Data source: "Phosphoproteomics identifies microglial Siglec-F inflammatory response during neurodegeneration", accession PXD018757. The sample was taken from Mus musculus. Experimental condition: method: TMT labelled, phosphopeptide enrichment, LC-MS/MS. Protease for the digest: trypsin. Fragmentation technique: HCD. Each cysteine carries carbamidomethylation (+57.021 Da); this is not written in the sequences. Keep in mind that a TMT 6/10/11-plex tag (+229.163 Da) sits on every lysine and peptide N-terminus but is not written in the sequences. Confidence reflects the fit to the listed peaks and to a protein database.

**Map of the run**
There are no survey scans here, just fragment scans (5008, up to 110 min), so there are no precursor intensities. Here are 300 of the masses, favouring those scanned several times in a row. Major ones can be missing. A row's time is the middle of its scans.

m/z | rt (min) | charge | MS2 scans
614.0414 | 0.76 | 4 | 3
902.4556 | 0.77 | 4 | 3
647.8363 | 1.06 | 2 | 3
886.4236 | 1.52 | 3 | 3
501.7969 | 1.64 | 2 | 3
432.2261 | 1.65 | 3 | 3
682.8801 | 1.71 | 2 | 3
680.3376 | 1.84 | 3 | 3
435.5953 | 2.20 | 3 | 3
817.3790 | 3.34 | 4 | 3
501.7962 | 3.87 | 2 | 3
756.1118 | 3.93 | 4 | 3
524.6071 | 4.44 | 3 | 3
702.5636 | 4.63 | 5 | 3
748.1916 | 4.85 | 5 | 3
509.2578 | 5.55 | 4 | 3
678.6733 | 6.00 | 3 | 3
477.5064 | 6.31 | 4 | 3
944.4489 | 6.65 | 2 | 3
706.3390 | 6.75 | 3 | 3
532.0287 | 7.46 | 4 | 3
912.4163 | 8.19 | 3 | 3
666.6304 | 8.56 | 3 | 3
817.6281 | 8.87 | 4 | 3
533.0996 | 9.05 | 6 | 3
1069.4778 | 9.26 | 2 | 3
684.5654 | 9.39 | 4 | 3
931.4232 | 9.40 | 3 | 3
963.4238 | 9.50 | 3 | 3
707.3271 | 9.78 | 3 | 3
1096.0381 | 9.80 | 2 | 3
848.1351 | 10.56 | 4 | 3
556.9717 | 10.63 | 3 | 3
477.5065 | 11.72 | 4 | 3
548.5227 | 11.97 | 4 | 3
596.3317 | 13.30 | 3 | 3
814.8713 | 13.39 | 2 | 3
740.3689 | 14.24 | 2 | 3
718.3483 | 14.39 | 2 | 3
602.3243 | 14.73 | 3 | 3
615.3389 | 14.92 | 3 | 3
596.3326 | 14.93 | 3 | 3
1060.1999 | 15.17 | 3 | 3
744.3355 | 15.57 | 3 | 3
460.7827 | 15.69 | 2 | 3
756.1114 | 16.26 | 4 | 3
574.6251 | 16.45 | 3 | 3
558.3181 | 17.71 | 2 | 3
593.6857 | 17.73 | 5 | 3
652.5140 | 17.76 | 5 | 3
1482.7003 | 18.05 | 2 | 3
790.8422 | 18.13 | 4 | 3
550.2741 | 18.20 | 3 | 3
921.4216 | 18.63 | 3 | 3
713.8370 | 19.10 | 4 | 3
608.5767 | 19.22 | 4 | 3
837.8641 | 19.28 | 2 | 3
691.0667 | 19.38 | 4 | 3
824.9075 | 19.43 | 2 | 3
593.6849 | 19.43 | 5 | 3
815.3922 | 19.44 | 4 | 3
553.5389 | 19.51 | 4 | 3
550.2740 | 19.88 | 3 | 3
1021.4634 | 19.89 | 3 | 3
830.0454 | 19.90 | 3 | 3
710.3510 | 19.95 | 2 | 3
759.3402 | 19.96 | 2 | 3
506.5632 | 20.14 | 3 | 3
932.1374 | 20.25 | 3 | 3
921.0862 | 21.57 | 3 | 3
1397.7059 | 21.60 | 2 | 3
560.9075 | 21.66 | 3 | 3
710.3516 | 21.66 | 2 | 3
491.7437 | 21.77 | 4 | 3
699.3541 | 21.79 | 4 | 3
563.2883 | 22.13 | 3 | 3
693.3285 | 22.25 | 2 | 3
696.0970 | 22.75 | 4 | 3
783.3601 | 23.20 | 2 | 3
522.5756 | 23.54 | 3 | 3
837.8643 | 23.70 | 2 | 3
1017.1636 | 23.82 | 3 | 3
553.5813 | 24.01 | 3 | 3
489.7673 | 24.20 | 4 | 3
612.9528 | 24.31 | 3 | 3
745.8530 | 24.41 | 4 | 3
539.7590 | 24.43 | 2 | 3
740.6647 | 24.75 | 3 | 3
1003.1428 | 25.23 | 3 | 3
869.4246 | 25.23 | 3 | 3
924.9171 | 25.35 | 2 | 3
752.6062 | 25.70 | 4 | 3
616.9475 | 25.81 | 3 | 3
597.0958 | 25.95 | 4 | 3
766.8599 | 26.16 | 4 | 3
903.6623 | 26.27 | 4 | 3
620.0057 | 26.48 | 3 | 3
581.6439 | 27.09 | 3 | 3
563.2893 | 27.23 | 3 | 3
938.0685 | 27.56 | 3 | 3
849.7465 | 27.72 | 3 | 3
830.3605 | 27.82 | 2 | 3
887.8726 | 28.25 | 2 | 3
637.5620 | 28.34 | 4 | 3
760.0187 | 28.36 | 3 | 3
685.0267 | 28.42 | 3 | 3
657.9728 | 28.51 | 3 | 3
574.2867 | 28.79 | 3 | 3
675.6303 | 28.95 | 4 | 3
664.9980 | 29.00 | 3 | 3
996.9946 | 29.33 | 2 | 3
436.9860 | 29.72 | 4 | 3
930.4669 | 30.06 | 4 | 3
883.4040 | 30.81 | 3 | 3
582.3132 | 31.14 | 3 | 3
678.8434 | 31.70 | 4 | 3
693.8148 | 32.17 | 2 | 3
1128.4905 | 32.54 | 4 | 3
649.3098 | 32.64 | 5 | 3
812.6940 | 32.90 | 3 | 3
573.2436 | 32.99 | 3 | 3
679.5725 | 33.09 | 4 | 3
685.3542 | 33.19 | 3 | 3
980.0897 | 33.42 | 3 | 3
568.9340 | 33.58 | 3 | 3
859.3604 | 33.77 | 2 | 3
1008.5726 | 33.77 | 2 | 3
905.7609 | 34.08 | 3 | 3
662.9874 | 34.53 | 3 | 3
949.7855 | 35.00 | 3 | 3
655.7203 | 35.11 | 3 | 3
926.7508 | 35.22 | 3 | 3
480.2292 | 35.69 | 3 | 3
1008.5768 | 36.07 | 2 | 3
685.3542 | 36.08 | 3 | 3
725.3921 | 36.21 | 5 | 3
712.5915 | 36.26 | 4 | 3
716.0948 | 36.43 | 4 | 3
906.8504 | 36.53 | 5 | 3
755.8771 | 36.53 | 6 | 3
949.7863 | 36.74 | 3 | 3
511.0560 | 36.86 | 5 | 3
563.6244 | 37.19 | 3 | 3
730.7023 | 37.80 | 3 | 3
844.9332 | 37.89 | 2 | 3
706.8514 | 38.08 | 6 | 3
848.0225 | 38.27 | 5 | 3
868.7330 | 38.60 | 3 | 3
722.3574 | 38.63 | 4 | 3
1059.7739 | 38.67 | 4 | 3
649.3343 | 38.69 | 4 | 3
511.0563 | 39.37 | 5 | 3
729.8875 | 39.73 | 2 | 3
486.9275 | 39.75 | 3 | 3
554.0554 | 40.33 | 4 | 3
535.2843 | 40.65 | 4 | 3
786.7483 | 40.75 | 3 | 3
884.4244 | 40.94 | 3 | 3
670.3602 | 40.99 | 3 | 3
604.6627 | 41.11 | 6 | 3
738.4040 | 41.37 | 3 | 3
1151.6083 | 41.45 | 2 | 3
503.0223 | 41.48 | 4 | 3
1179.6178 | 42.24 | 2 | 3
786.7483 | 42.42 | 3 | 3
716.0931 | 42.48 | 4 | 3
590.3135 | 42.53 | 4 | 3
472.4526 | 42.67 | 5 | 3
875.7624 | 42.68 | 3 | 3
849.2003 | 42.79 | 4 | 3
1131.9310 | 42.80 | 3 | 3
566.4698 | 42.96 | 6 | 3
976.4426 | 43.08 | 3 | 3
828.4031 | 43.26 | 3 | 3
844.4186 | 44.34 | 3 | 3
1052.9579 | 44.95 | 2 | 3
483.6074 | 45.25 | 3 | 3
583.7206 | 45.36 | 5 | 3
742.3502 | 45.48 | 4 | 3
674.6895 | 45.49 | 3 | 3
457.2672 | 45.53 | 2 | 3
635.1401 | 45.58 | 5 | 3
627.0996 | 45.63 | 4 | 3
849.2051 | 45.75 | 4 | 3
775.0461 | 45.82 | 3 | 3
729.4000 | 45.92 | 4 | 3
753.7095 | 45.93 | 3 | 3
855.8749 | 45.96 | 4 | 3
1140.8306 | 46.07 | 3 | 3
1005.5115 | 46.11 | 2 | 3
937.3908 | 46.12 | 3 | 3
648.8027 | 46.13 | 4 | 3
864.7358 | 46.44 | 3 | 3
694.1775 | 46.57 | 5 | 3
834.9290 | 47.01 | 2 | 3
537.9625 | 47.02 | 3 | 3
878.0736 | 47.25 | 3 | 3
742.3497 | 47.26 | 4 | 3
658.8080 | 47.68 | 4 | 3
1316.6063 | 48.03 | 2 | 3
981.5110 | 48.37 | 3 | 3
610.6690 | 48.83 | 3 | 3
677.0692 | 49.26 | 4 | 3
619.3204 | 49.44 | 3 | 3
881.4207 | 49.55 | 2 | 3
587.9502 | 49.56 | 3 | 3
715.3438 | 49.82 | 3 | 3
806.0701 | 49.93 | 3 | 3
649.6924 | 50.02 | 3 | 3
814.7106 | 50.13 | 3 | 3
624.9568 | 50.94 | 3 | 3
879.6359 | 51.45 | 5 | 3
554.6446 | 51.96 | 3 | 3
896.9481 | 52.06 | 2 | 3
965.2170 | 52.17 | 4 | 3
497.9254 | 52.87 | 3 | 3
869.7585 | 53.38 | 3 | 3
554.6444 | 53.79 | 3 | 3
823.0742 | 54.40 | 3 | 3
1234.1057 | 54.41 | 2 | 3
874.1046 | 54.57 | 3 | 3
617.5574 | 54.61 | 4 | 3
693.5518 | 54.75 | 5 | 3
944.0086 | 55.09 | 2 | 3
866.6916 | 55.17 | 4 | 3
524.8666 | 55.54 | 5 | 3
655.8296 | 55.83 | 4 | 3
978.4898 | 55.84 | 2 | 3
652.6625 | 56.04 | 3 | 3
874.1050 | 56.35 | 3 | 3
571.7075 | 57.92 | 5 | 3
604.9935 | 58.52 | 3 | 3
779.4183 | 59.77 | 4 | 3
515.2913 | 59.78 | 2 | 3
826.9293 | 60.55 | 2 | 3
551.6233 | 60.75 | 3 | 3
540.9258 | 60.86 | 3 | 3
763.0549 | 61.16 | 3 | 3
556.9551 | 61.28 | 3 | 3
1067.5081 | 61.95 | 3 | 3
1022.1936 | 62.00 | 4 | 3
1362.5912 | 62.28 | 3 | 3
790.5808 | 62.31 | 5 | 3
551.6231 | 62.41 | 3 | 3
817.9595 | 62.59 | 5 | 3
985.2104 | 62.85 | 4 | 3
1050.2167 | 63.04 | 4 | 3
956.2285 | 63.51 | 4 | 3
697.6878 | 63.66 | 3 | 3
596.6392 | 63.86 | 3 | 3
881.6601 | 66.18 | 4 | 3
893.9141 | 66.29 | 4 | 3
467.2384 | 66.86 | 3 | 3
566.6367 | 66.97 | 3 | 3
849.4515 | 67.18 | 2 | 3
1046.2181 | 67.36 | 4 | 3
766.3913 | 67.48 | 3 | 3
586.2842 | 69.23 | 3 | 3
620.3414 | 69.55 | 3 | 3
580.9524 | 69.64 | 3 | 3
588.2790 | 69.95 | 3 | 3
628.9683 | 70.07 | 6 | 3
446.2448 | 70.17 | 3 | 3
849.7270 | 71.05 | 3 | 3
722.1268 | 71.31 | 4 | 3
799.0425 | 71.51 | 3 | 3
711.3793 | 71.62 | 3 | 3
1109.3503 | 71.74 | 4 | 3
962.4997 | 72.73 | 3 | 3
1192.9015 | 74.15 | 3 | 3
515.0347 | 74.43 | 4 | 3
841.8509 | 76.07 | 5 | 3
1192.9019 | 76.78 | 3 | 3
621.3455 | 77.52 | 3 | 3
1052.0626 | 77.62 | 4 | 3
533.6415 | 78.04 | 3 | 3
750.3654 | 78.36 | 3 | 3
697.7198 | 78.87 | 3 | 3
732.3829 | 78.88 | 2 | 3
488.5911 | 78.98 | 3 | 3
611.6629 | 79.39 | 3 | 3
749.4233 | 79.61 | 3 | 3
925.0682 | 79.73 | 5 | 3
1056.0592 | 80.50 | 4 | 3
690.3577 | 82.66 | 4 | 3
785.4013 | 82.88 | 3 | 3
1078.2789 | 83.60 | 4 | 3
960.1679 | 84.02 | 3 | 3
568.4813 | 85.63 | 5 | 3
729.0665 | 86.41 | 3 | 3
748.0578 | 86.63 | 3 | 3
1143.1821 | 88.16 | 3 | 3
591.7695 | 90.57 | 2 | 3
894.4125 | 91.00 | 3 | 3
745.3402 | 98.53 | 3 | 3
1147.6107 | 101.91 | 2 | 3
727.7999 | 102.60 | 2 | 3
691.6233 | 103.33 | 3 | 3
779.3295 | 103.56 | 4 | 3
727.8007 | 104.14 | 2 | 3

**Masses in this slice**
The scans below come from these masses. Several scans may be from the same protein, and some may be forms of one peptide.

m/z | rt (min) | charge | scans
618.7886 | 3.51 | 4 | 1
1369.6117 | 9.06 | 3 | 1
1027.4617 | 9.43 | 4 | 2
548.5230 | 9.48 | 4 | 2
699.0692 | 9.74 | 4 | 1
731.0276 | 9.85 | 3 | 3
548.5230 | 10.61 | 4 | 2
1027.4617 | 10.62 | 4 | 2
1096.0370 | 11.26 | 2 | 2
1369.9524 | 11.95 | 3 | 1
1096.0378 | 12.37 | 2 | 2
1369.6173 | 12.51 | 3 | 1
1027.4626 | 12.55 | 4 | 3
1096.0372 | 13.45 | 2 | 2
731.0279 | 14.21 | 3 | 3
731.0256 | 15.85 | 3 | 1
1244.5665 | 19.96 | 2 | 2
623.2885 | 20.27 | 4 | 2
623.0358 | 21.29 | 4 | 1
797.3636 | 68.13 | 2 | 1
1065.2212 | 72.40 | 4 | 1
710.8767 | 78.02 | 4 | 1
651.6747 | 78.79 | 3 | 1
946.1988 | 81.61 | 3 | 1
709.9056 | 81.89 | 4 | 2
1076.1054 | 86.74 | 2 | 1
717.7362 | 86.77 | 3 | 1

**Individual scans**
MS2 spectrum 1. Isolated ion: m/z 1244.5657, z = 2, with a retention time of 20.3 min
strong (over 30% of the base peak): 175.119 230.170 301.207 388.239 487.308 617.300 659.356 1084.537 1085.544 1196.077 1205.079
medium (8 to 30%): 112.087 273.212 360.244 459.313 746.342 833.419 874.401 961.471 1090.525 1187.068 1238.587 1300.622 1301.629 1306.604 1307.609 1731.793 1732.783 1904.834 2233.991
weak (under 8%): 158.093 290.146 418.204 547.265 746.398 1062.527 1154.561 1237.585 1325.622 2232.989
Identified fragments: 112.087 imm. R-NH3 | 158.093 y1-NH3 | 175.119 y1 | 230.170 intact tag | 273.212 a1 | 290.146 y2 | 301.207 b1 | 360.244 a2 | 388.239 b2 | 418.204 y3 | 459.313 a3 | 487.308 b3 | 617.300 y5 | 659.356 b5 | 746.342 y6 | 833.419 b7 | 874.401 y7 | 961.471 b8 | 1062.527 a9 | 1084.537 y9 | 1085.544 y9 M+1 | 1090.525 b9 | 1237.585 b10 | 1300.622 y11-H3PO4 | 1301.629 y11-H3PO4 M+1 | 1306.604 b11-H3PO4 | 1307.609 b11-H3PO4 M+1 | 1731.793 y15-H3PO4 | 1732.783 y15-H3PO4 M+1
Best candidate: ASVGDSSQEFS[Phospho]PIQEAQQDR
Reliability: very high
Alternative assignments: none

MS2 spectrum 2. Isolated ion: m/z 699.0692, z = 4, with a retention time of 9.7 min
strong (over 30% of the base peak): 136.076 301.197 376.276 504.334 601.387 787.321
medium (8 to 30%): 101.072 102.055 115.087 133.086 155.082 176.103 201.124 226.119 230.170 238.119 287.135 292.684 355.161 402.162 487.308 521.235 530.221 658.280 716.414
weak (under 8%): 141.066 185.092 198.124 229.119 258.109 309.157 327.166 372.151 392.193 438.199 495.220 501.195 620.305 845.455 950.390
Identified fragments: none
Best candidate: unknown

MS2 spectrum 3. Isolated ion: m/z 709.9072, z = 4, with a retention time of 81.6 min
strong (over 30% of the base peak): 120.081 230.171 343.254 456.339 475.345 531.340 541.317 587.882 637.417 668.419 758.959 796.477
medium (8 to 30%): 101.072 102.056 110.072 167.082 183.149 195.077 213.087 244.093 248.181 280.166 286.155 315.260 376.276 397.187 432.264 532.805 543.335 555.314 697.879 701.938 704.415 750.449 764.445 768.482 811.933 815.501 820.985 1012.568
Identified fragments: 101.072 imm. Q | 102.056 imm. E | 120.081 imm. F | 213.087 int(PD) | 230.171 intact tag | 244.093 int(DQ) | 315.260 a1 | 343.254 b1 | 376.276 y1 | 456.339 b2 | 475.345 y2 | 531.340 y5++ | 587.882 y6++ | 637.417 y7++ | 668.419 b4 | 701.938 y8++ | 704.415 y4 | 750.449 y9-NH3++ | 758.959 y9++ | 768.482 a5 | 796.477 b5 | 815.501 y10++ | 1012.568 b7-H3PO4
Best candidate: ILPDQFS[Phospho]PLNEVLKNDVK
Reliability: very high
Alternative assignments: none

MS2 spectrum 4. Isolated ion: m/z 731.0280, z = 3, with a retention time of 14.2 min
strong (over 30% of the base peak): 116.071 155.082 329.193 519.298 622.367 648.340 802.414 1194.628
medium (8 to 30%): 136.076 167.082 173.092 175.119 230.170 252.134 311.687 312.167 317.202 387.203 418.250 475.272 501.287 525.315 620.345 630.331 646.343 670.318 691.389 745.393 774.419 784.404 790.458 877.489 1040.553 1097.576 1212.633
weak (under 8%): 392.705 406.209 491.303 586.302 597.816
Identified fragments: 136.076 imm. Y | 155.082 int(PG) | 175.119 y1 | 230.170 intact tag | 252.134 int(PGP) | 311.687 y6++ | 312.167 y3-NH3 | 317.202 b1 | 329.193 y3 | 406.209 int(PGPPG) | 418.250 b2 | 491.303 a3 | 501.287 b3-H2O | 519.298 b3 | 525.315 y5 | 597.816 y12-H3PO4++ | 620.345 a4 | 622.367 y6 | 630.331 b4-H2O | 646.343 y13-H3PO4++ | 648.340 b4 | 691.389 y7-H3PO4 | 745.393 b5 | 774.419 a6 | 784.404 b6-H2O | 790.458 y8-H3PO4 | 802.414 b6 | 877.489 y9-H3PO4 | 1040.553 y10-H3PO4 | 1097.576 y11-H3PO4 | 1194.628 y12-H3PO4
Best candidate: STTEPGPPGYSVS[Phospho]PPVPGR
Reliability: very high
Alternative assignments: none

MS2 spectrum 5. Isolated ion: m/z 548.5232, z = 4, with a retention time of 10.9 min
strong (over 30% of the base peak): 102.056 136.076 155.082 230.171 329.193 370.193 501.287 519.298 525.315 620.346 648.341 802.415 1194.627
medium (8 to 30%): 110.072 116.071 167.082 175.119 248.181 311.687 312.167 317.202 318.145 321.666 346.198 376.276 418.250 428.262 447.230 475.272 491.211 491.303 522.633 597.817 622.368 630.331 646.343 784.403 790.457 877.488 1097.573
Same neutral mass as scan 4, at another charge, but 3 min earlier. Recurring here: that scan's b3, b4, b6, y1, y3, y5, y6 and y6++.
Identified fragments: 102.056 imm. E | 136.076 imm. Y | 155.082 int(PG) | 175.119 y1 | 230.171 intact tag | 311.687 y6++ | 312.167 y3-NH3 | 317.202 b1 | 318.145 int(PGY) | 329.193 y3 | 346.198 y7-H3PO4++ | 418.250 b2 | 428.262 y4 | 491.303 a3 | 501.287 b3-H2O | 519.298 b3 | 525.315 y5 | 597.817 y12-H3PO4++ | 620.346 a4 | 622.368 y6 | 630.331 b4-H2O | 646.343 y13-H3PO4++ | 648.341 b4 | 784.403 b6-H2O | 790.457 y8-H3PO4 | 802.415 b6 | 877.488 y9-H3PO4 | 1097.573 y11-H3PO4 | 1194.627 y12-H3PO4
Best candidate: STTEPGPPGYSVS[Phospho]PPVPGR
Reliability: very high
Alternative assignments: none

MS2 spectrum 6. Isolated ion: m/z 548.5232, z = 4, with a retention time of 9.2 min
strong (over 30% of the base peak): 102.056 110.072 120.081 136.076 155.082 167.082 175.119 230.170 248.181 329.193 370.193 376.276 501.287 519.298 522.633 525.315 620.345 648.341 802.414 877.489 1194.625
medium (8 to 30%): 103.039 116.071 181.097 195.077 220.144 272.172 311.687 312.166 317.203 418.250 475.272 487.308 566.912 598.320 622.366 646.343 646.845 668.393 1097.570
Same precursor as scan 5, but 2 min earlier. Shared peaks include that scan's b3, b4, b6, y1, y3, y5, y6 and y6++.
Identified fragments: 102.056 imm. E | 136.076 imm. Y | 155.082 int(PG) | 175.119 y1 | 230.170 intact tag | 311.687 y6++ | 312.166 y3-NH3 | 317.203 b1 | 329.193 y3 | 418.250 b2 | 501.287 b3-H2O | 519.298 b3 | 525.315 y5 | 620.345 a4 | 622.366 y6 | 646.343 y13-H3PO4++ | 646.845 y13-H3PO4++ M+1 | 648.341 b4 | 802.414 b6 | 877.489 y9-H3PO4 | 1097.570 y11-H3PO4 | 1194.625 y12-H3PO4
Best candidate: STTEPGPPGYSVS[Phospho]PPVPGR
Reliability: high
Alternative assignments: STTEPGPPGYS[Phospho]VSPPVPGR, very low
Positional isomers that this scan does not fully resolve.

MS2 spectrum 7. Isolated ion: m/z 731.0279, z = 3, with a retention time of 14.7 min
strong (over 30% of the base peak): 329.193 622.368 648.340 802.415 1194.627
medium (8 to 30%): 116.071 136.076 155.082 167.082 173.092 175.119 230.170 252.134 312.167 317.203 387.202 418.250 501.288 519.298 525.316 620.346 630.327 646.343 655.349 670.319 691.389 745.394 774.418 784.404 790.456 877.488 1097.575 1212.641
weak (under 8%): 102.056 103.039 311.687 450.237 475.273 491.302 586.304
The same precursor as scan 4. Recurring here: scan 4's b4, b5, b6, y1, y3, y5, y6 and y6++.
Identified fragments: 102.056 imm. E | 136.076 imm. Y | 155.082 int(PG) | 175.119 y1 | 230.170 intact tag | 252.134 int(PGP) | 311.687 y6++ | 312.167 y3-NH3 | 317.203 b1 | 329.193 y3 | 418.250 b2 | 491.302 a3 | 501.288 b3-H2O | 519.298 b3 | 525.316 y5 | 620.346 a4 | 622.368 y6 | 630.327 b4-H2O | 646.343 y13-H3PO4++ | 648.340 b4 | 691.389 y7-H3PO4 | 745.394 b5 | 774.418 a6 | 784.404 b6-H2O | 790.456 y8-H3PO4 | 802.415 b6 | 877.488 y9-H3PO4 | 1097.575 y11-H3PO4 | 1194.627 y12-H3PO4
Best candidate: STTEPGPPGYSVS[Phospho]PPVPGR
Reliability: very high
Alternative assignments: none

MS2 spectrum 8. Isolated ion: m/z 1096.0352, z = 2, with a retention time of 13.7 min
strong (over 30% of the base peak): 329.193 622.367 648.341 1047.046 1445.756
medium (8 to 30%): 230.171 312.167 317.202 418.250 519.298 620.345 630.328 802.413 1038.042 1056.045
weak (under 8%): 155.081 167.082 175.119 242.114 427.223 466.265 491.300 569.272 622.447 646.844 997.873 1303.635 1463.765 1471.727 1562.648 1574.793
The same neutral mass as scan 7, at another charge. Shared peaks include scan 7's b1, b2, b3, b4, b6, y1, y3 and y6.
Identified fragments: 155.081 int(PG) | 175.119 y1 | 230.171 intact tag | 312.167 y3-NH3 | 317.202 b1 | 329.193 y3 | 418.250 b2 | 491.300 a3 | 519.298 b3 | 569.272 int(PGPPGY) | 620.345 a4 | 622.367 y6 | 630.328 b4-H2O | 648.341 b4 | 802.413 b6 | 1047.046 p-H3PO4++ | 1303.635 b11 | 1445.756 y15-H3PO4 | 1471.727 b13-H3PO4 | 1574.793 y16-H3PO4
Best candidate: STTEPGPPGYSVS[Phospho]PPVPGR
Reliability: very high
Alternative assignments: none

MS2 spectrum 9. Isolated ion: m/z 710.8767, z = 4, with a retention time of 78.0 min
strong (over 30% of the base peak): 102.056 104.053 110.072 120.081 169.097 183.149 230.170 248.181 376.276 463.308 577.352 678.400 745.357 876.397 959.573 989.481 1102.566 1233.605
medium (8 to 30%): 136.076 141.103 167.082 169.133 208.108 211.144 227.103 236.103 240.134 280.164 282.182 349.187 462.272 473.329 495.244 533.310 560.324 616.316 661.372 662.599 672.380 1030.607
Identified fragments: 102.056 imm. E | 104.053 imm. M | 141.103 int(AP-CO) | 169.097 int(AP) | 183.149 int(PL-CO) | 211.144 int(PL) | 230.170 intact tag | 240.134 int(APA) | 282.182 int(IAP) | 376.276 y1 | 463.308 y2 | 560.324 y3-NH3 | 577.352 y3 | 616.316 b3 | 661.372 y4-NH3 | 678.400 y4 | 745.357 b4 | 876.397 b5 | 959.573 y7 | 989.481 b6 | 1030.607 y8 | 1102.566 b7 | 1233.605 b8
Best candidate: EQEEMLLMSS[Phospho]PLIAPAITNSK
Reliability: high
Alternative assignments: EQEEMLLMS[Phospho]SPLIAPAITNSK, very low
Positional isomers that this scan does not fully resolve.

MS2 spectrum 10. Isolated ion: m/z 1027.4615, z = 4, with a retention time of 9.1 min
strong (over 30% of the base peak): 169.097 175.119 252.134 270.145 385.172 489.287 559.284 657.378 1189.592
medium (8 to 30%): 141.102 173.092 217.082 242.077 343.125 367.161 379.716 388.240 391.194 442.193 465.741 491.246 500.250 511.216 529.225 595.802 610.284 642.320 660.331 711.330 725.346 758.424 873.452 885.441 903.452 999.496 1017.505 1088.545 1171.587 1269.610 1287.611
Identified fragments: 141.102 int(PA-CO) | 169.097 int(PA) | 173.092 int(AT) | 175.119 y1 | 217.082 int(TD) | 252.134 int(ATP-H2O) | 270.145 int(ATP) | 385.172 int(PATD) | 388.240 b2 | 391.194 y3 | 442.193 int(PATDG) | 489.287 b3 | 529.225 int(PATDGS) | 559.284 y5 | 642.320 y6-H2O | 657.378 b5 | 660.331 y6 | 758.424 b6 | 873.452 b7 | 885.441 y9-H2O | 903.452 y9 | 999.496 b9-H2O | 1017.505 b9 | 1088.545 b10 | 1171.587 b11-H2O | 1189.592 b11 | 1269.610 y13-H2O | 1287.611 y13
Best candidate: SATPATDGSATPATDGSVT[Phospho]PATDGSIT[Phospho]PATDGSVTPATDR
Reliability: very low
Alternative assignments: SATPATDGSATPATDGS[Phospho]VTPATDGSIT[Phospho]PATDGSVTPATDR, very low; SATPATDGSATPATDGSVTPATDGSIT[Phospho]PAT[Phospho]DGSVTPATDR, very low
Positional isomers that this scan does not fully resolve.

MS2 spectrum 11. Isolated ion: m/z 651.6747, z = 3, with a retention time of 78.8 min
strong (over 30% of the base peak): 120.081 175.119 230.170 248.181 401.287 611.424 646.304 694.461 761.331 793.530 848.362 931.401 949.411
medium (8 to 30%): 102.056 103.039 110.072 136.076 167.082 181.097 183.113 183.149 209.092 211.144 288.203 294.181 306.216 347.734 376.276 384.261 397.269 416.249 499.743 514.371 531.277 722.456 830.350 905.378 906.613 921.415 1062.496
Identified fragments: 175.119 y1 | 183.149 int(PI-CO) | 211.144 int(PI) | 230.170 intact tag | 288.203 y2 | 306.216 y5++ | 347.734 y6-H3PO4++ | 384.261 y3-NH3 | 397.269 y7-H3PO4++ | 401.287 y3 | 416.249 b1 | 514.371 y4 | 531.277 b2 | 611.424 y5 | 646.304 b3 | 694.461 y6-H3PO4 | 761.331 b4 | 793.530 y7-H3PO4 | 830.350 b5-H2O | 848.362 b5 | 906.613 y8-H3PO4 | 921.415 a6 | 931.401 b6-H2O | 949.411 b6 | 1062.496 b7
Best candidate: WDDDSTIVT[Phospho]PIILR
Reliability: very high
Alternative assignments: none

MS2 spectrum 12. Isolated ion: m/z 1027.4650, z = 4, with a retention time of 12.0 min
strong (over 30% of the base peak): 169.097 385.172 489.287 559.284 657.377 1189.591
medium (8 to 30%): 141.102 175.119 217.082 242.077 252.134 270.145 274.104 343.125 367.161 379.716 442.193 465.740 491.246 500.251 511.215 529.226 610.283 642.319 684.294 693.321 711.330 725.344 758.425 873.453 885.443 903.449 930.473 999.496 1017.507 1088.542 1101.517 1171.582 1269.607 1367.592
Identified fragments: 141.102 int(PA-CO) | 169.097 int(PA) | 175.119 y1 | 217.082 int(TD) | 252.134 int(ATP-H2O) | 270.145 int(ATP) | 274.104 int(TDG) | 385.172 int(PATD) | 442.193 int(PATDG) | 489.287 b3 | 529.226 int(PATDGS) | 559.284 y5 | 642.319 y6-H3PO4 | 657.377 b5 | 684.294 y13++ | 758.425 b6 | 873.453 b7 | 885.443 y9-H3PO4 | 930.473 b8 | 999.496 b9-H2O | 1017.507 b9 | 1088.542 b10 | 1101.517 y11-H3PO4 | 1171.582 b11-H2O | 1189.591 b11 | 1269.607 y13-H3PO4 | 1367.592 y13
Best candidate: SATPATDGSATPATDGSVT[Phospho]PATDGSITPATDGSVT[Phospho]PATDR
Reliability: very low
Alternative assignments: SATPATDGSATPATDGSVTPATDGSIT[Phospho]PATDGSVT[Phospho]PATDR, very low; SATPATDGSATPATDGS[Phospho]VTPATDGSITPATDGSVT[Phospho]PATDR, very low; SATPATDGSATPATDGSVTPATDGS[Phospho]ITPATDGSVT[Phospho]PATDR, very low
Positional isomers that this scan does not fully resolve.

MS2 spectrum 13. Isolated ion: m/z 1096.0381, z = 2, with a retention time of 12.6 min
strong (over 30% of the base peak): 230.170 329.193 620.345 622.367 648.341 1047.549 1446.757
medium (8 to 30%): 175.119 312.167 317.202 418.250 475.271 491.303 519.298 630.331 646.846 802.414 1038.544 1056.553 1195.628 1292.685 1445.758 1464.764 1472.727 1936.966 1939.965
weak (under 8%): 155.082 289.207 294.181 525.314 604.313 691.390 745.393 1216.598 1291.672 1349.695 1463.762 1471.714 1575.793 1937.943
The same neutral mass as scan 7, at another charge, but 2 min earlier. The peaks in common include that scan's b3, b4, b5, b6, y1, y3, y5 and y6.
Identified fragments: 155.082 int(PG) | 175.119 y1 | 230.170 intact tag | 289.207 a1 | 294.181 int(PPV) | 312.167 y3-NH3 | 317.202 b1 | 329.193 y3 | 418.250 b2 | 491.303 a3 | 519.298 b3 | 525.314 y5 | 620.345 a4 | 622.367 y6 | 630.331 b4-H2O | 648.341 b4 | 691.390 y7-H3PO4 | 745.393 b5 | 802.414 b6 | 1216.598 b10 | 1291.672 y13-H3PO4 | 1445.758 y15-H3PO4 | 1471.714 b13-H3PO4 | 1472.727 b13-H3PO4 M+1
Best candidate: STTEPGPPGYSVS[Phospho]PPVPGR
Reliability: very high
Alternative assignments: none

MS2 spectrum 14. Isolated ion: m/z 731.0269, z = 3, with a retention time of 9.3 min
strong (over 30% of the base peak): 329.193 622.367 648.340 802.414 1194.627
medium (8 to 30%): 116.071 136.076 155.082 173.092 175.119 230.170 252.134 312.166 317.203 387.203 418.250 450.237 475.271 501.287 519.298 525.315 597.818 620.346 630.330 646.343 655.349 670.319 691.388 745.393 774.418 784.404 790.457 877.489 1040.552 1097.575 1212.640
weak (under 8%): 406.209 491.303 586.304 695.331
Same neutral mass as scan 13, at another charge, but 3 min earlier. The peaks in common include that scan's b3, b4, b5, b6, y1, y3, y5 and y6.
Identified fragments: 136.076 imm. Y | 155.082 int(PG) | 175.119 y1 | 230.170 intact tag | 252.134 int(PGP) | 312.166 y3-NH3 | 317.203 b1 | 329.193 y3 | 406.209 int(PGPPG) | 418.250 b2 | 491.303 a3 | 501.287 b3-H2O | 519.298 b3 | 525.315 y5 | 597.818 y12-H3PO4++ | 620.346 a4 | 622.367 y6 | 630.330 b4-H2O | 646.343 y13-H3PO4++ | 648.340 b4 | 691.388 y7-H3PO4 | 695.331 y13++ | 745.393 b5 | 774.418 a6 | 784.404 b6-H2O | 790.457 y8-H3PO4 | 802.414 b6 | 877.489 y9-H3PO4 | 1040.552 y10-H3PO4 | 1097.575 y11-H3PO4 | 1194.627 y12-H3PO4
Best candidate: STTEPGPPGYSVS[Phospho]PPVPGR
Reliability: very high
Alternative assignments: none

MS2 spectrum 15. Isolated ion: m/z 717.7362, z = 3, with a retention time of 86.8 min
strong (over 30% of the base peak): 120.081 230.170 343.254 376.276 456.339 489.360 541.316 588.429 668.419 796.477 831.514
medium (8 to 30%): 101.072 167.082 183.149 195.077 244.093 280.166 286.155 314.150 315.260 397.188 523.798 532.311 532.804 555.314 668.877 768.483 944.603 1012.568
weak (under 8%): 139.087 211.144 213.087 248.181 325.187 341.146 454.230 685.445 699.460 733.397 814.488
Relative to scan 3, the neutral mass is about 685.41 Da lighter. Shared peaks include that scan's b1, b2, b4, b5 and y1.
Identified fragments: 101.072 imm. Q | 120.081 imm. F | 183.149 int(LP-CO) | 211.144 int(LP) | 213.087 int(PD) | 230.170 intact tag | 244.093 int(DQ) | 315.260 a1 | 325.187 int(PLN) | 341.146 int(PDQ) | 343.254 b1 | 376.276 y1 | 454.230 int(LPDQ) | 456.339 b2 | 489.360 y2 | 588.429 y3 | 668.419 b4 | 699.460 y4-H2O | 768.483 a5 | 796.477 b5 | 814.488 y5-NH3 | 831.514 y5 | 944.603 y6 | 1012.568 b7-H3PO4
Best candidate: ILPDQFS[Phospho]PLNEVLK
Reliability: very high
Alternative assignments: none

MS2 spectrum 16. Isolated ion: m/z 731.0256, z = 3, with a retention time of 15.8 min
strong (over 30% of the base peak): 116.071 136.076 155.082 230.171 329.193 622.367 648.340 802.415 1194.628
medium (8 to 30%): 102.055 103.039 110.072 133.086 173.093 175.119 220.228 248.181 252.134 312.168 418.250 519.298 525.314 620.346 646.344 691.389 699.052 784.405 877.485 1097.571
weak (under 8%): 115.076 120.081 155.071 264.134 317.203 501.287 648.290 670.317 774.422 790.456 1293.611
Same neutral mass as scan 8, at another charge, but 2 min later. Recurring here: scan 8's b1, b2, b3, b4, b6, y1, y3 and y6.
Identified fragments: 102.055 imm. E | 136.076 imm. Y | 155.082 int(PG) | 175.119 y1 | 230.171 intact tag | 252.134 int(PGP) | 312.168 y3-NH3 | 317.203 b1 | 329.193 y3 | 418.250 b2 | 501.287 b3-H2O | 519.298 b3 | 525.314 y5 | 620.346 a4 | 622.367 y6 | 646.344 y13-H3PO4++ | 648.340 b4 | 691.389 y7-H3PO4 | 774.422 a6 | 784.405 b6-H2O | 790.456 y8-H3PO4 | 802.415 b6 | 877.485 y9-H3PO4 | 1097.571 y11-H3PO4 | 1194.628 y12-H3PO4
Best candidate: STTEPGPPGYSVS[Phospho]PPVPGR
Reliability: very high
Alternative assignments: none

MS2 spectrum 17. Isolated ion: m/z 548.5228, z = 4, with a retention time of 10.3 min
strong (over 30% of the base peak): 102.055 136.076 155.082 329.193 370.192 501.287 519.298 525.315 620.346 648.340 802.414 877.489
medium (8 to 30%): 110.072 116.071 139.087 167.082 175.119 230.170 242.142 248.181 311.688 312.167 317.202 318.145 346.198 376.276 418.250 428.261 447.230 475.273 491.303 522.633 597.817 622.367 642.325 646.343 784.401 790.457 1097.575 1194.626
Same neutral mass as scan 4, at another charge, but 4 min earlier. The peaks in common include that scan's b3, b4, b6, y1, y3, y5, y6 and y6++.
Identified fragments: 102.055 imm. E | 136.076 imm. Y | 155.082 int(PG) | 175.119 y1 | 230.170 intact tag | 311.688 y6++ | 312.167 y3-NH3 | 317.202 b1 | 318.145 int(PGY) | 329.193 y3 | 346.198 y7-H3PO4++ | 418.250 b2 | 428.261 y4 | 491.303 a3 | 501.287 b3-H2O | 519.298 b3 | 525.315 y5 | 597.817 y12-H3PO4++ | 620.346 a4 | 622.367 y6 | 646.343 y13-H3PO4++ | 648.340 b4 | 784.401 b6-H2O | 790.457 y8-H3PO4 | 802.414 b6 | 877.489 y9-H3PO4 | 1097.575 y11-H3PO4 | 1194.626 y12-H3PO4
Best candidate: STTEPGPPGYSVS[Phospho]PPVPGR
Reliability: very high
Alternative assignments: none

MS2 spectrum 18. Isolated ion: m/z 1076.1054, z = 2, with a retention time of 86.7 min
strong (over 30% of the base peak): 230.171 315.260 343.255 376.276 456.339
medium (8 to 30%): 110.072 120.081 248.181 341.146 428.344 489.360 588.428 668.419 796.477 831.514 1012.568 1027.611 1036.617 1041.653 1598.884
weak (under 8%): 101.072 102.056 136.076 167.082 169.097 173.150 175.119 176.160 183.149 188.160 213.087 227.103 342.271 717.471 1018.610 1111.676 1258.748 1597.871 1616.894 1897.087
Same neutral mass as scan 15, at another charge and at about the same time. The peaks in common include that scan's b1, b2, b4, b5, y1, y2, y3 and y5.
Identified fragments: 101.072 imm. Q | 102.056 imm. E | 120.081 imm. F | 213.087 int(PD) | 230.171 intact tag | 315.260 a1 | 341.146 int(PDQ) | 343.255 b1 | 376.276 y1 | 428.344 a2 | 456.339 b2 | 489.360 y2 | 588.428 y3 | 668.419 b4 | 717.471 y4 | 796.477 b5 | 831.514 y5 | 1012.568 b7-H3PO4 | 1041.653 y7 | 1597.871 y12-H3PO4
Best candidate: ILPDQFS[Phospho]PLNEVLK
Reliability: very high
Alternative assignments: none

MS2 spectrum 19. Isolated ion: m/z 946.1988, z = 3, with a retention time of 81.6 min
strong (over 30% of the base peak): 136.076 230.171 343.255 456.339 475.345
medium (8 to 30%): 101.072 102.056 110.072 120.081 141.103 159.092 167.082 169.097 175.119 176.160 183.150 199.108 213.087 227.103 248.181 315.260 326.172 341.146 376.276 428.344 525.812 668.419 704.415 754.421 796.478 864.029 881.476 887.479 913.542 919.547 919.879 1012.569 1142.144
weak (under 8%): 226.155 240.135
The same neutral mass as scan 3, at another charge and at about the same time. The peaks in common include that scan's b1, b2, b4, b5, y1, y2 and y4.
Identified fragments: 101.072 imm. Q | 102.056 imm. E | 120.081 imm. F | 213.087 int(PD) | 230.171 intact tag | 315.260 a1 | 326.172 int(LPD) | 341.146 int(PDQ) | 343.255 b1 | 376.276 y1 | 428.344 a2 | 456.339 b2 | 475.345 y2 | 668.419 b4 | 704.415 y4 | 796.478 b5 | 864.029 y11++ | 913.542 p-H3PO4+++ | 1012.569 b7-H3PO4 | 1142.144 y16-H3PO4++
Best candidate: ILPDQFS[Phospho]PLNEVLKNDVK
Reliability: high
Alternative assignments: none

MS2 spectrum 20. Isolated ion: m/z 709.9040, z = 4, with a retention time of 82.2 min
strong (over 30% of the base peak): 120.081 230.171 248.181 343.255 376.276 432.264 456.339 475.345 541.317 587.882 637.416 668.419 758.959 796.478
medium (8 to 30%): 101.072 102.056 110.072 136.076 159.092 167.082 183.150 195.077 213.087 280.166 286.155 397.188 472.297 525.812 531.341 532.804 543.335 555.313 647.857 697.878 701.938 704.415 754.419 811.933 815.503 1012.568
Same neutral mass as scan 19, in a different charge state. Recurring here: that scan's b1, b2, b4, b5, y1, y2 and y4.
Identified fragments: 101.072 imm. Q | 102.056 imm. E | 120.081 imm. F | 213.087 int(PD) | 230.171 intact tag | 343.255 b1 | 376.276 y1 | 456.339 b2 | 475.345 y2 | 531.341 y5++ | 587.882 y6++ | 637.416 y7++ | 668.419 b4 | 701.938 y8++ | 704.415 y4 | 758.959 y9++ | 796.478 b5 | 815.503 y10++ | 1012.568 b7-H3PO4
Best candidate: ILPDQFS[Phospho]PLNEVLKNDVK
Reliability: very high
Alternative assignments: none

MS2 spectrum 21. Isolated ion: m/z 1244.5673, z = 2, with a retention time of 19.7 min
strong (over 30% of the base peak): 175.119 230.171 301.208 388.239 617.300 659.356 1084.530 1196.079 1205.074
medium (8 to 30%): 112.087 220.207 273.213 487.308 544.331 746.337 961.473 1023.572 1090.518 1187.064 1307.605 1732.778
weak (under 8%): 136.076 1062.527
Same precursor as scan 1. Recurring here: that scan's b3, b5, b8, b9, y1, y5, y6 and y9.
Identified fragments: 112.087 imm. R-NH3 | 175.119 y1 | 230.171 intact tag | 273.213 a1 | 301.208 b1 | 388.239 b2 | 487.308 b3 | 544.331 b4 | 617.300 y5 | 659.356 b5 | 746.337 y6 | 961.473 b8 | 1062.527 a9 | 1084.530 y9 | 1090.518 b9
Best candidate: ASVGDSSQEFS[Phospho]PIQEAQQDR
Reliability: very high
Alternative assignments: none

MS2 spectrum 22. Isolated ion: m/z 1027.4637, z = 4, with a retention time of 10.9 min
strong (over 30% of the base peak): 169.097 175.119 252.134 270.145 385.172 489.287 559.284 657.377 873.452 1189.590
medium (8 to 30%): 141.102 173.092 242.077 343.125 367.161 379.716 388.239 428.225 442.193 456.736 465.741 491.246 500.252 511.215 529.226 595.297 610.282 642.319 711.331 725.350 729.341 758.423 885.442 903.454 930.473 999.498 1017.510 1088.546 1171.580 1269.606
Identified fragments: 141.102 int(PA-CO) | 169.097 int(PA) | 173.092 int(AT) | 175.119 y1 | 252.134 int(ATP-H2O) | 270.145 int(ATP) | 385.172 int(PATD) | 388.239 b2 | 442.193 int(PATDG) | 489.287 b3 | 529.226 int(PATDGS) | 559.284 y5 | 642.319 y6-H3PO4 | 657.377 b5 | 758.423 b6 | 873.452 b7 | 885.442 y9-H3PO4 | 930.473 b8 | 999.498 b9-H2O | 1017.510 b9 | 1088.546 b10 | 1171.580 b11-H2O | 1189.590 b11 | 1269.606 y13-H3PO4
Best candidate: SATPATDGSATPATDGSVTPATDGSIT[Phospho]PATDGSVT[Phospho]PATDR
Reliability: very low
Alternative assignments: SATPATDGSATPATDGSVT[Phospho]PATDGSITPATDGSVT[Phospho]PATDR, very low; SATPATDGSATPATDGS[Phospho]VTPATDGSITPATDGSVT[Phospho]PATDR, very low; SATPATDGSATPATDGSVTPATDGS[Phospho]ITPATDGSVT[Phospho]PATDR, very low
Positional isomers that this scan does not fully resolve.

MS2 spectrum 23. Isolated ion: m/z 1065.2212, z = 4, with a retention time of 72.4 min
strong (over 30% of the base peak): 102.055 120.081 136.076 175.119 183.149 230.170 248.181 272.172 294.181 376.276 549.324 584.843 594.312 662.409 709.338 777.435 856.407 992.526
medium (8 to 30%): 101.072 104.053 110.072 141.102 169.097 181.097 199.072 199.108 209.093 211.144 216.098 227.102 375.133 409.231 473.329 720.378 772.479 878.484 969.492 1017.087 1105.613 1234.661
Identified fragments: 101.072 imm. Q | 102.055 imm. E | 104.053 imm. M | 110.072 imm. H | 120.081 imm. F | 136.076 imm. Y | 175.119 y1 | 183.149 int(PL-CO) | 211.144 int(PL) | 216.098 int(TN) | 230.170 intact tag | 272.172 y2 | 375.133 int(ENM) | 409.231 y3 | 549.324 b3 | 594.312 y5 | 662.409 b4 | 709.338 y6 | 777.435 b5 | 856.407 y7 | 878.484 b6 | 969.492 y8 | 992.526 b7 | 1105.613 b8 | 1234.661 b9
Best candidate: YGVLDTNIENMELT[Phospho]PLEQDDEDDDNTLFDANHPR
Reliability: moderate
Alternative assignments: YGVLDTNIENMELTPLEQDDEDDDNT[Phospho]LFDANHPR, very low
Positional isomers that this scan does not fully resolve.

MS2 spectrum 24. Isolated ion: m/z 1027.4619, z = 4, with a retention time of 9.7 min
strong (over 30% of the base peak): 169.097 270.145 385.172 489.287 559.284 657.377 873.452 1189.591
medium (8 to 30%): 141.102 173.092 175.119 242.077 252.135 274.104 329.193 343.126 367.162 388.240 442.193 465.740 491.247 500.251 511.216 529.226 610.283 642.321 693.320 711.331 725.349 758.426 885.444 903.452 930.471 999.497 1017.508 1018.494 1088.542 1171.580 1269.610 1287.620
Identified fragments: 141.102 int(PA-CO) | 169.097 int(PA) | 173.092 int(AT) | 175.119 y1 | 252.135 int(ATP-H2O) | 270.145 int(ATP) | 274.104 int(TDG) | 385.172 int(PATD) | 388.240 b2 | 442.193 int(PATDG) | 489.287 b3 | 529.226 int(PATDGS) | 559.284 y5 | 642.321 y6-H3PO4 | 657.377 b5 | 758.426 b6 | 873.452 b7 | 885.444 y9-H3PO4 | 930.471 b8 | 999.497 b9-H2O | 1017.508 b9 | 1088.542 b10 | 1171.580 b11-H2O | 1189.591 b11 | 1269.610 y13-H3PO4
Best candidate: SATPATDGSATPATDGSVTPATDGSIT[Phospho]PATDGSVT[Phospho]PATDR
Reliability: very low
Alternative assignments: SATPATDGSATPATDGSVT[Phospho]PATDGSITPATDGSVT[Phospho]PATDR, very low; SATPATDGSATPATDGSVT[Phospho]PATDGSIT[Phospho]PATDGSVTPATDR, very low
Positional isomers that this scan does not fully resolve.

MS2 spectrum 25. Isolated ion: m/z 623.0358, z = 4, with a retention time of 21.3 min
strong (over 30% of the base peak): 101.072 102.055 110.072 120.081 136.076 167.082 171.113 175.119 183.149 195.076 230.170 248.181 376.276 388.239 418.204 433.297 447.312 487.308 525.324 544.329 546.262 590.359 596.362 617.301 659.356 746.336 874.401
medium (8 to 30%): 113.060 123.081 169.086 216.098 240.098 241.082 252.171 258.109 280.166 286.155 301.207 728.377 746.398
Identified fragments: 101.072 imm. Q | 102.055 imm. E | 120.081 imm. F | 175.119 y1 | 216.098 int(SQ) | 230.170 intact tag | 240.098 int(QE-H2O) | 258.109 int(QE) | 301.207 b1 | 388.239 b2 | 418.204 y3 | 487.308 b3 | 544.329 b4 | 546.262 y4 | 617.301 y5 | 659.356 b5 | 728.377 b6-H2O | 746.336 y6 | 874.401 y7
Best candidate: ASVGDSSQEFS[Phospho]PIQEAQQDR via the M+1 peak
Reliability: low
Alternative assignments: ASVGDSS[Phospho]QEFSPIQEAQQDR via the M+1 peak, very low; ASVGDS[Phospho]SQEFSPIQEAQQDR via the M+1 peak, very low
Positional isomers that this scan does not fully resolve.

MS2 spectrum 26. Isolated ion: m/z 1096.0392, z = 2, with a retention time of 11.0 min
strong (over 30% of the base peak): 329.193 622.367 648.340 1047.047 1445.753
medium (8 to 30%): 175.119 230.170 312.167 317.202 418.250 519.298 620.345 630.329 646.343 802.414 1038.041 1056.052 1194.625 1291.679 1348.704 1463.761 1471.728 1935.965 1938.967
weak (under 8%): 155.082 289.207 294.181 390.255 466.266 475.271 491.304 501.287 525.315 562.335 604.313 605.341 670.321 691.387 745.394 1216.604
Same neutral mass as scan 5, in a different charge state and at about the same time. Recurring here: that scan's b2, b3, b4, b6, y1, y3, y5 and y6.
Identified fragments: 155.082 int(PG) | 175.119 y1 | 230.170 intact tag | 289.207 a1 | 294.181 int(PPV) | 312.167 y3-NH3 | 317.202 b1 | 329.193 y3 | 390.255 a2 | 418.250 b2 | 491.304 a3 | 501.287 b3-H2O | 519.298 b3 | 525.315 y5 | 605.341 y6-NH3 | 620.345 a4 | 622.367 y6 | 630.329 b4-H2O | 646.343 y13-H3PO4++ | 648.340 b4 | 691.387 y7-H3PO4 | 745.394 b5 | 802.414 b6 | 1047.047 p-H3PO4++ | 1194.625 y12-H3PO4 | 1216.604 b10 | 1291.679 y13-H3PO4 | 1348.704 y14-H3PO4 | 1445.753 y15-H3PO4 | 1471.728 b13-H3PO4
Best candidate: STTEPGPPGYSVS[Phospho]PPVPGR
Reliability: very high
Alternative assignments: none

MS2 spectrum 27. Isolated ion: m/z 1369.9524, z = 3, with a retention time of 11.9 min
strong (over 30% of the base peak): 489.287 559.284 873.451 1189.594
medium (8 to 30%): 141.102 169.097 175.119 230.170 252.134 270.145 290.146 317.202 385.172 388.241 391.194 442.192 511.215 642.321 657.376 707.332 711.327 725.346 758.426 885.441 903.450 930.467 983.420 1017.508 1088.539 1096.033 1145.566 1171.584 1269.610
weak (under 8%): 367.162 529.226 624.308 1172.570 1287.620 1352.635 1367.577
Identified fragments: 141.102 int(PA-CO) | 169.097 int(PA) | 175.119 y1 | 230.170 intact tag | 252.134 int(ATP-H2O) | 270.145 int(ATP) | 290.146 y2 | 317.202 b1 | 385.172 int(PATD) | 388.241 b2 | 391.194 y3 | 442.192 int(PATDG) | 489.287 b3 | 529.226 int(PATDGS) | 559.284 y5 | 642.321 y6-H3PO4 | 657.376 b5 | 758.426 b6 | 873.451 b7 | 885.441 y9-H3PO4 | 930.467 b8 | 983.420 y9 | 1017.508 b9 | 1088.539 b10 | 1171.584 b11-H2O | 1189.594 b11 | 1269.610 y13-H3PO4 | 1367.577 y13
Best candidate: SATPATDGSATPATDGSVT[Phospho]PATDGSITPATDGSVT[Phospho]PATDR via the M+1 peak
Reliability: very low
Alternative assignments: SATPATDGSATPATDGSVTPATDGSIT[Phospho]PATDGSVT[Phospho]PATDR via the M+1 peak, very low; SATPATDGSATPATDGS[Phospho]VTPATDGSITPATDGSVT[Phospho]PATDR via the M+1 peak, very low; SATPATDGSATPATDGSVTPATDGS[Phospho]ITPATDGSVT[Phospho]PATDR via the M+1 peak, very low
Positional isomers that this scan does not fully resolve.

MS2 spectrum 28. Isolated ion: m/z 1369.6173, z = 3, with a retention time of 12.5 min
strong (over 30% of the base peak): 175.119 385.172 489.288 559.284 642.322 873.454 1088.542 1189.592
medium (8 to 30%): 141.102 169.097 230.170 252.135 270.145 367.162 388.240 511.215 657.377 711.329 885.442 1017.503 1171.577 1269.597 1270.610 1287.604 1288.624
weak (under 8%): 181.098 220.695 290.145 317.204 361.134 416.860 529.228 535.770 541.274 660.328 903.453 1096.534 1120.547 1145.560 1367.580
Identified fragments: 141.102 int(PA-CO) | 169.097 int(PA) | 175.119 y1 | 230.170 intact tag | 252.135 int(ATP-H2O) | 270.145 int(ATP) | 290.145 y2 | 317.204 b1 | 361.134 int(TDGS) | 385.172 int(PATD) | 388.240 b2 | 489.288 b3 | 529.228 int(PATDGS) | 541.274 y5-H2O | 559.284 y5 | 642.322 y6-H3PO4 | 657.377 b5 | 873.454 b7 | 885.442 y9-H3PO4 | 1017.503 b9 | 1088.542 b10 | 1171.577 b11-H2O | 1189.592 b11 | 1269.597 y13-H3PO4 | 1270.610 y13-H3PO4 M+1 | 1367.580 y13
Best candidate: SATPATDGSATPATDGSVT[Phospho]PATDGSITPATDGSVT[Phospho]PATDR
Reliability: very low
Alternative assignments: SATPATDGSATPATDGSVTPATDGSIT[Phospho]PATDGSVT[Phospho]PATDR, very low; SATPATDGSATPATDGS[Phospho]VTPATDGSITPATDGSVT[Phospho]PATDR, very low; SATPATDGSATPAT[Phospho]DGSVTPATDGSITPATDGSVT[Phospho]PATDR, very low
Positional isomers that this scan does not fully resolve.

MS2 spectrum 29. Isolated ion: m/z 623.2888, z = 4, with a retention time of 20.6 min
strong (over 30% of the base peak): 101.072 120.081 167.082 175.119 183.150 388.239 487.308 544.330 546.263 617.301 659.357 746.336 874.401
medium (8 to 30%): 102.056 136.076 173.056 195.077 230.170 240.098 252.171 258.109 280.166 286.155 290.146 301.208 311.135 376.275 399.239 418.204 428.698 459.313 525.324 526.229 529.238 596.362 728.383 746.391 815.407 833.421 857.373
Identified fragments: 101.072 imm. Q | 102.056 imm. E | 120.081 imm. F | 173.056 int(GD) | 175.119 y1 | 230.170 intact tag | 240.098 int(QE-H2O) | 258.109 int(QE) | 290.146 y2 | 301.208 b1 | 388.239 b2 | 418.204 y3 | 428.698 y7-H2O++ | 459.313 a3 | 487.308 b3 | 529.238 y4-NH3 | 544.330 b4 | 546.263 y4 | 617.301 y5 | 659.357 b5 | 728.383 b6-H2O | 746.391 b6 | 815.407 b7-H2O | 833.421 b7 | 857.373 y7-NH3 | 874.401 y7
Best candidate: ASVGDSSQEFS[Phospho]PIQEAQQDR via the M+2 peak
Reliability: high
Alternative assignments: none

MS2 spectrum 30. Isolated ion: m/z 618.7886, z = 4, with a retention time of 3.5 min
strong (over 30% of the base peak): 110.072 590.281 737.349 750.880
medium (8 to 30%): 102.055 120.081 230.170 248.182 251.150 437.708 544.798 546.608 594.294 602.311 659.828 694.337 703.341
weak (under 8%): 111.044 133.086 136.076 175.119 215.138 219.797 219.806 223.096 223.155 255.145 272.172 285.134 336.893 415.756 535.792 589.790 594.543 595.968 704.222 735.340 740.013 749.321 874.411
Identified fragments: 102.055 imm. E | 110.072 imm. H | 120.081 imm. F | 175.119 y1 | 223.155 int(HI-CO) | 230.170 intact tag | 251.150 int(HI) | 255.145 y2-NH3 | 272.172 y2 | 285.134 int(FH) | 415.756 y5++ | 437.708 b5++ | 535.792 y7-H2O++ | 544.798 y7++ | 590.281 b3 | 594.294 p-H3PO4++++ | 594.543 p-H3PO4++++ M+1 | 602.311 y8++ | 659.828 y9++ | 694.337 y10-H3PO4++ | 737.349 b4 | 750.880 y11-H3PO4++ | 874.411 b5
Best candidate: MNDFHIS[Phospho]DDEEKNSPR
Reliability: very high
Alternative assignments: none

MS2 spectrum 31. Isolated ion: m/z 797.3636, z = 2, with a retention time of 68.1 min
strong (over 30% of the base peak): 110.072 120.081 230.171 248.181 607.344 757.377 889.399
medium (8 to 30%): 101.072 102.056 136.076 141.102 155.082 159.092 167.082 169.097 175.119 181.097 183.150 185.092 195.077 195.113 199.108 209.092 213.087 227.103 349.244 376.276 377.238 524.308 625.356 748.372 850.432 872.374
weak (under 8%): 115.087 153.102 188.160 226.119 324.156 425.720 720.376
Identified fragments: 120.081 imm. F | 159.092 imm. W | 175.119 y1 | 230.171 intact tag | 349.244 a1 | 377.238 b1 | 524.308 b2 | 607.344 b3-H3PO4 | 748.372 p-H3PO4++ | 872.374 y7-NH3 | 889.399 y7
Best candidate: FFT[Phospho]PPSCWSR
Reliability: high
Alternative assignments: none

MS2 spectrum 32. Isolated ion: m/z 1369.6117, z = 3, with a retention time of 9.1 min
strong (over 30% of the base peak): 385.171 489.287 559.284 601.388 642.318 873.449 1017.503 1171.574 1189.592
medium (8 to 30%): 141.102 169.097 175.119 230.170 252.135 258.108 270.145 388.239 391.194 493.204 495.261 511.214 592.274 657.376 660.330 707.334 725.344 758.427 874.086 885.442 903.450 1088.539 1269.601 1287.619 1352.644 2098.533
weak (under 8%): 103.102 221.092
Identified fragments: 141.102 int(PA-CO) | 169.097 int(PA) | 175.119 y1 | 230.170 intact tag | 252.135 int(ATP-H2O) | 270.145 int(ATP) | 385.171 int(PATD) | 388.239 b2 | 391.194 y3 | 489.287 b3 | 559.284 y5 | 642.318 y6-H2O | 657.376 b5 | 660.330 y6 | 758.427 b6 | 873.449 b7 | 885.442 y9-H2O | 903.450 y9 | 1017.503 b9 | 1088.539 b10 | 1171.574 b11-H2O | 1189.592 b11 | 1269.601 y13-H2O | 1287.619 y13
Best candidate: SATPATDGSATPATDGSVT[Phospho]PATDGSIT[Phospho]PATDGSVTPATDR
Reliability: very low
Alternative assignments: SATPATDGSATPATDGS[Phospho]VTPATDGSIT[Phospho]PATDGSVTPATDR, very low; SATPATDGSATPAT[Phospho]DGSVTPATDGSIT[Phospho]PATDGSVTPATDR, very low; SATPATDGSATPATDGSVTPATDGS[Phospho]IT[Phospho]PATDGSVTPATDR, very low
Positional isomers that this scan does not fully resolve.

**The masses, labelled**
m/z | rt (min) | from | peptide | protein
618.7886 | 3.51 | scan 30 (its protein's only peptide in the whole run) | MNDFHIS[Phospho]DDEEKNSPR | Map9 (rests on one peptide)
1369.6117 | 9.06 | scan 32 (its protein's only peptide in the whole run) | SATPATDGSATPATDGSVT[Phospho]PATDGSIT[Phospho]PATDGSVTPATDR (only a guess) | Camkv, if the peptide is right (rests on one peptide)
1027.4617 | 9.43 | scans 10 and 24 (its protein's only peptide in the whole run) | SATPATDGSATPATDGSVT[Phospho]PATDGSIT[Phospho]PATDGSVTPATDR (only a guess) | Camkv, if the peptide is right (rests on one peptide)
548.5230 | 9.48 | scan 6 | STTEPGPPGYSVS[Phospho]PPVPGR (site uncertain) | Hepacam
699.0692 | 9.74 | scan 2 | unassigned | -
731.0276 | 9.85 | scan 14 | STTEPGPPGYSVS[Phospho]PPVPGR | Hepacam
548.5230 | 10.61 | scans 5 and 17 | STTEPGPPGYSVS[Phospho]PPVPGR | Hepacam
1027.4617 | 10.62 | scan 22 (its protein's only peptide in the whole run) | SATPATDGSATPATDGSVTPATDGSIT[Phospho]PATDGSVT[Phospho]PATDR (only a guess) | Camkv, if the peptide is right (rests on one peptide)
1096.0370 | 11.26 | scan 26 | STTEPGPPGYSVS[Phospho]PPVPGR | Hepacam
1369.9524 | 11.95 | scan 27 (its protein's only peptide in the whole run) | SATPATDGSATPATDGSVT[Phospho]PATDGSITPATDGSVT[Phospho]PATDR via the M+1 peak (only a guess) | Camkv, if the peptide is right (rests on one peptide)
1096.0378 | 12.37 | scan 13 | STTEPGPPGYSVS[Phospho]PPVPGR | Hepacam
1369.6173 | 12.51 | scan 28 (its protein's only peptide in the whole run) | SATPATDGSATPATDGSVT[Phospho]PATDGSITPATDGSVT[Phospho]PATDR (only a guess) | Camkv, if the peptide is right (rests on one peptide)
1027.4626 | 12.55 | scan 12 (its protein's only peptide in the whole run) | SATPATDGSATPATDGSVT[Phospho]PATDGSITPATDGSVT[Phospho]PATDR (only a guess) | Camkv, if the peptide is right (rests on one peptide)
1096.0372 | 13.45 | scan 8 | STTEPGPPGYSVS[Phospho]PPVPGR | Hepacam
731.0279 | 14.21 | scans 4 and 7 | STTEPGPPGYSVS[Phospho]PPVPGR | Hepacam
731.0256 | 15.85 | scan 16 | STTEPGPPGYSVS[Phospho]PPVPGR | Hepacam
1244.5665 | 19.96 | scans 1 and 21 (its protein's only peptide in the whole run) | ASVGDSSQEFS[Phospho]PIQEAQQDR | Rusc2 (rests on one peptide)
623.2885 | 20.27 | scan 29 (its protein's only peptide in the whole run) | ASVGDSSQEFS[Phospho]PIQEAQQDR via the M+2 peak | Rusc2 (rests on one peptide)
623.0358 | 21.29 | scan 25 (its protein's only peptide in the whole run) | ASVGDSSQEFS[Phospho]PIQEAQQDR via the M+1 peak (site uncertain) | Rusc2 (rests on one peptide)
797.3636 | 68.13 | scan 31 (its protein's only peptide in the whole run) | FFT[Phospho]PPSCWSR | Mical3 (rests on one peptide)
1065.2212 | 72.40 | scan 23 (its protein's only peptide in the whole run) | YGVLDTNIENMELT[Phospho]PLEQDDEDDDNTLFDANHPR (site uncertain) | Fam174a (rests on one peptide)
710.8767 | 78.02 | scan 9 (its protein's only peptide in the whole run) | EQEEMLLMSS[Phospho]PLIAPAITNSK (site uncertain) | Kcnj3 (rests on one peptide)
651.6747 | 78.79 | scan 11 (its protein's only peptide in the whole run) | WDDDSTIVT[Phospho]PIILR | Plcb1 (rests on one peptide)
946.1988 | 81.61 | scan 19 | ILPDQFS[Phospho]PLNEVLKNDVK | Dmxl1
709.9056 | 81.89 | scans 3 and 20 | ILPDQFS[Phospho]PLNEVLKNDVK | Dmxl1
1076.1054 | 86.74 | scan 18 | ILPDQFS[Phospho]PLNEVLK | Dmxl1
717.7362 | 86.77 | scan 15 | ILPDQFS[Phospho]PLNEVLK | Dmxl1

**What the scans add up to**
- Scans 3, 15, 18, 19 and 20: 2 peptides of DmX-like protein 1 (Dmxl1, Q6PNC0). These scans cover residues 2993-3010 of its 3013 residues.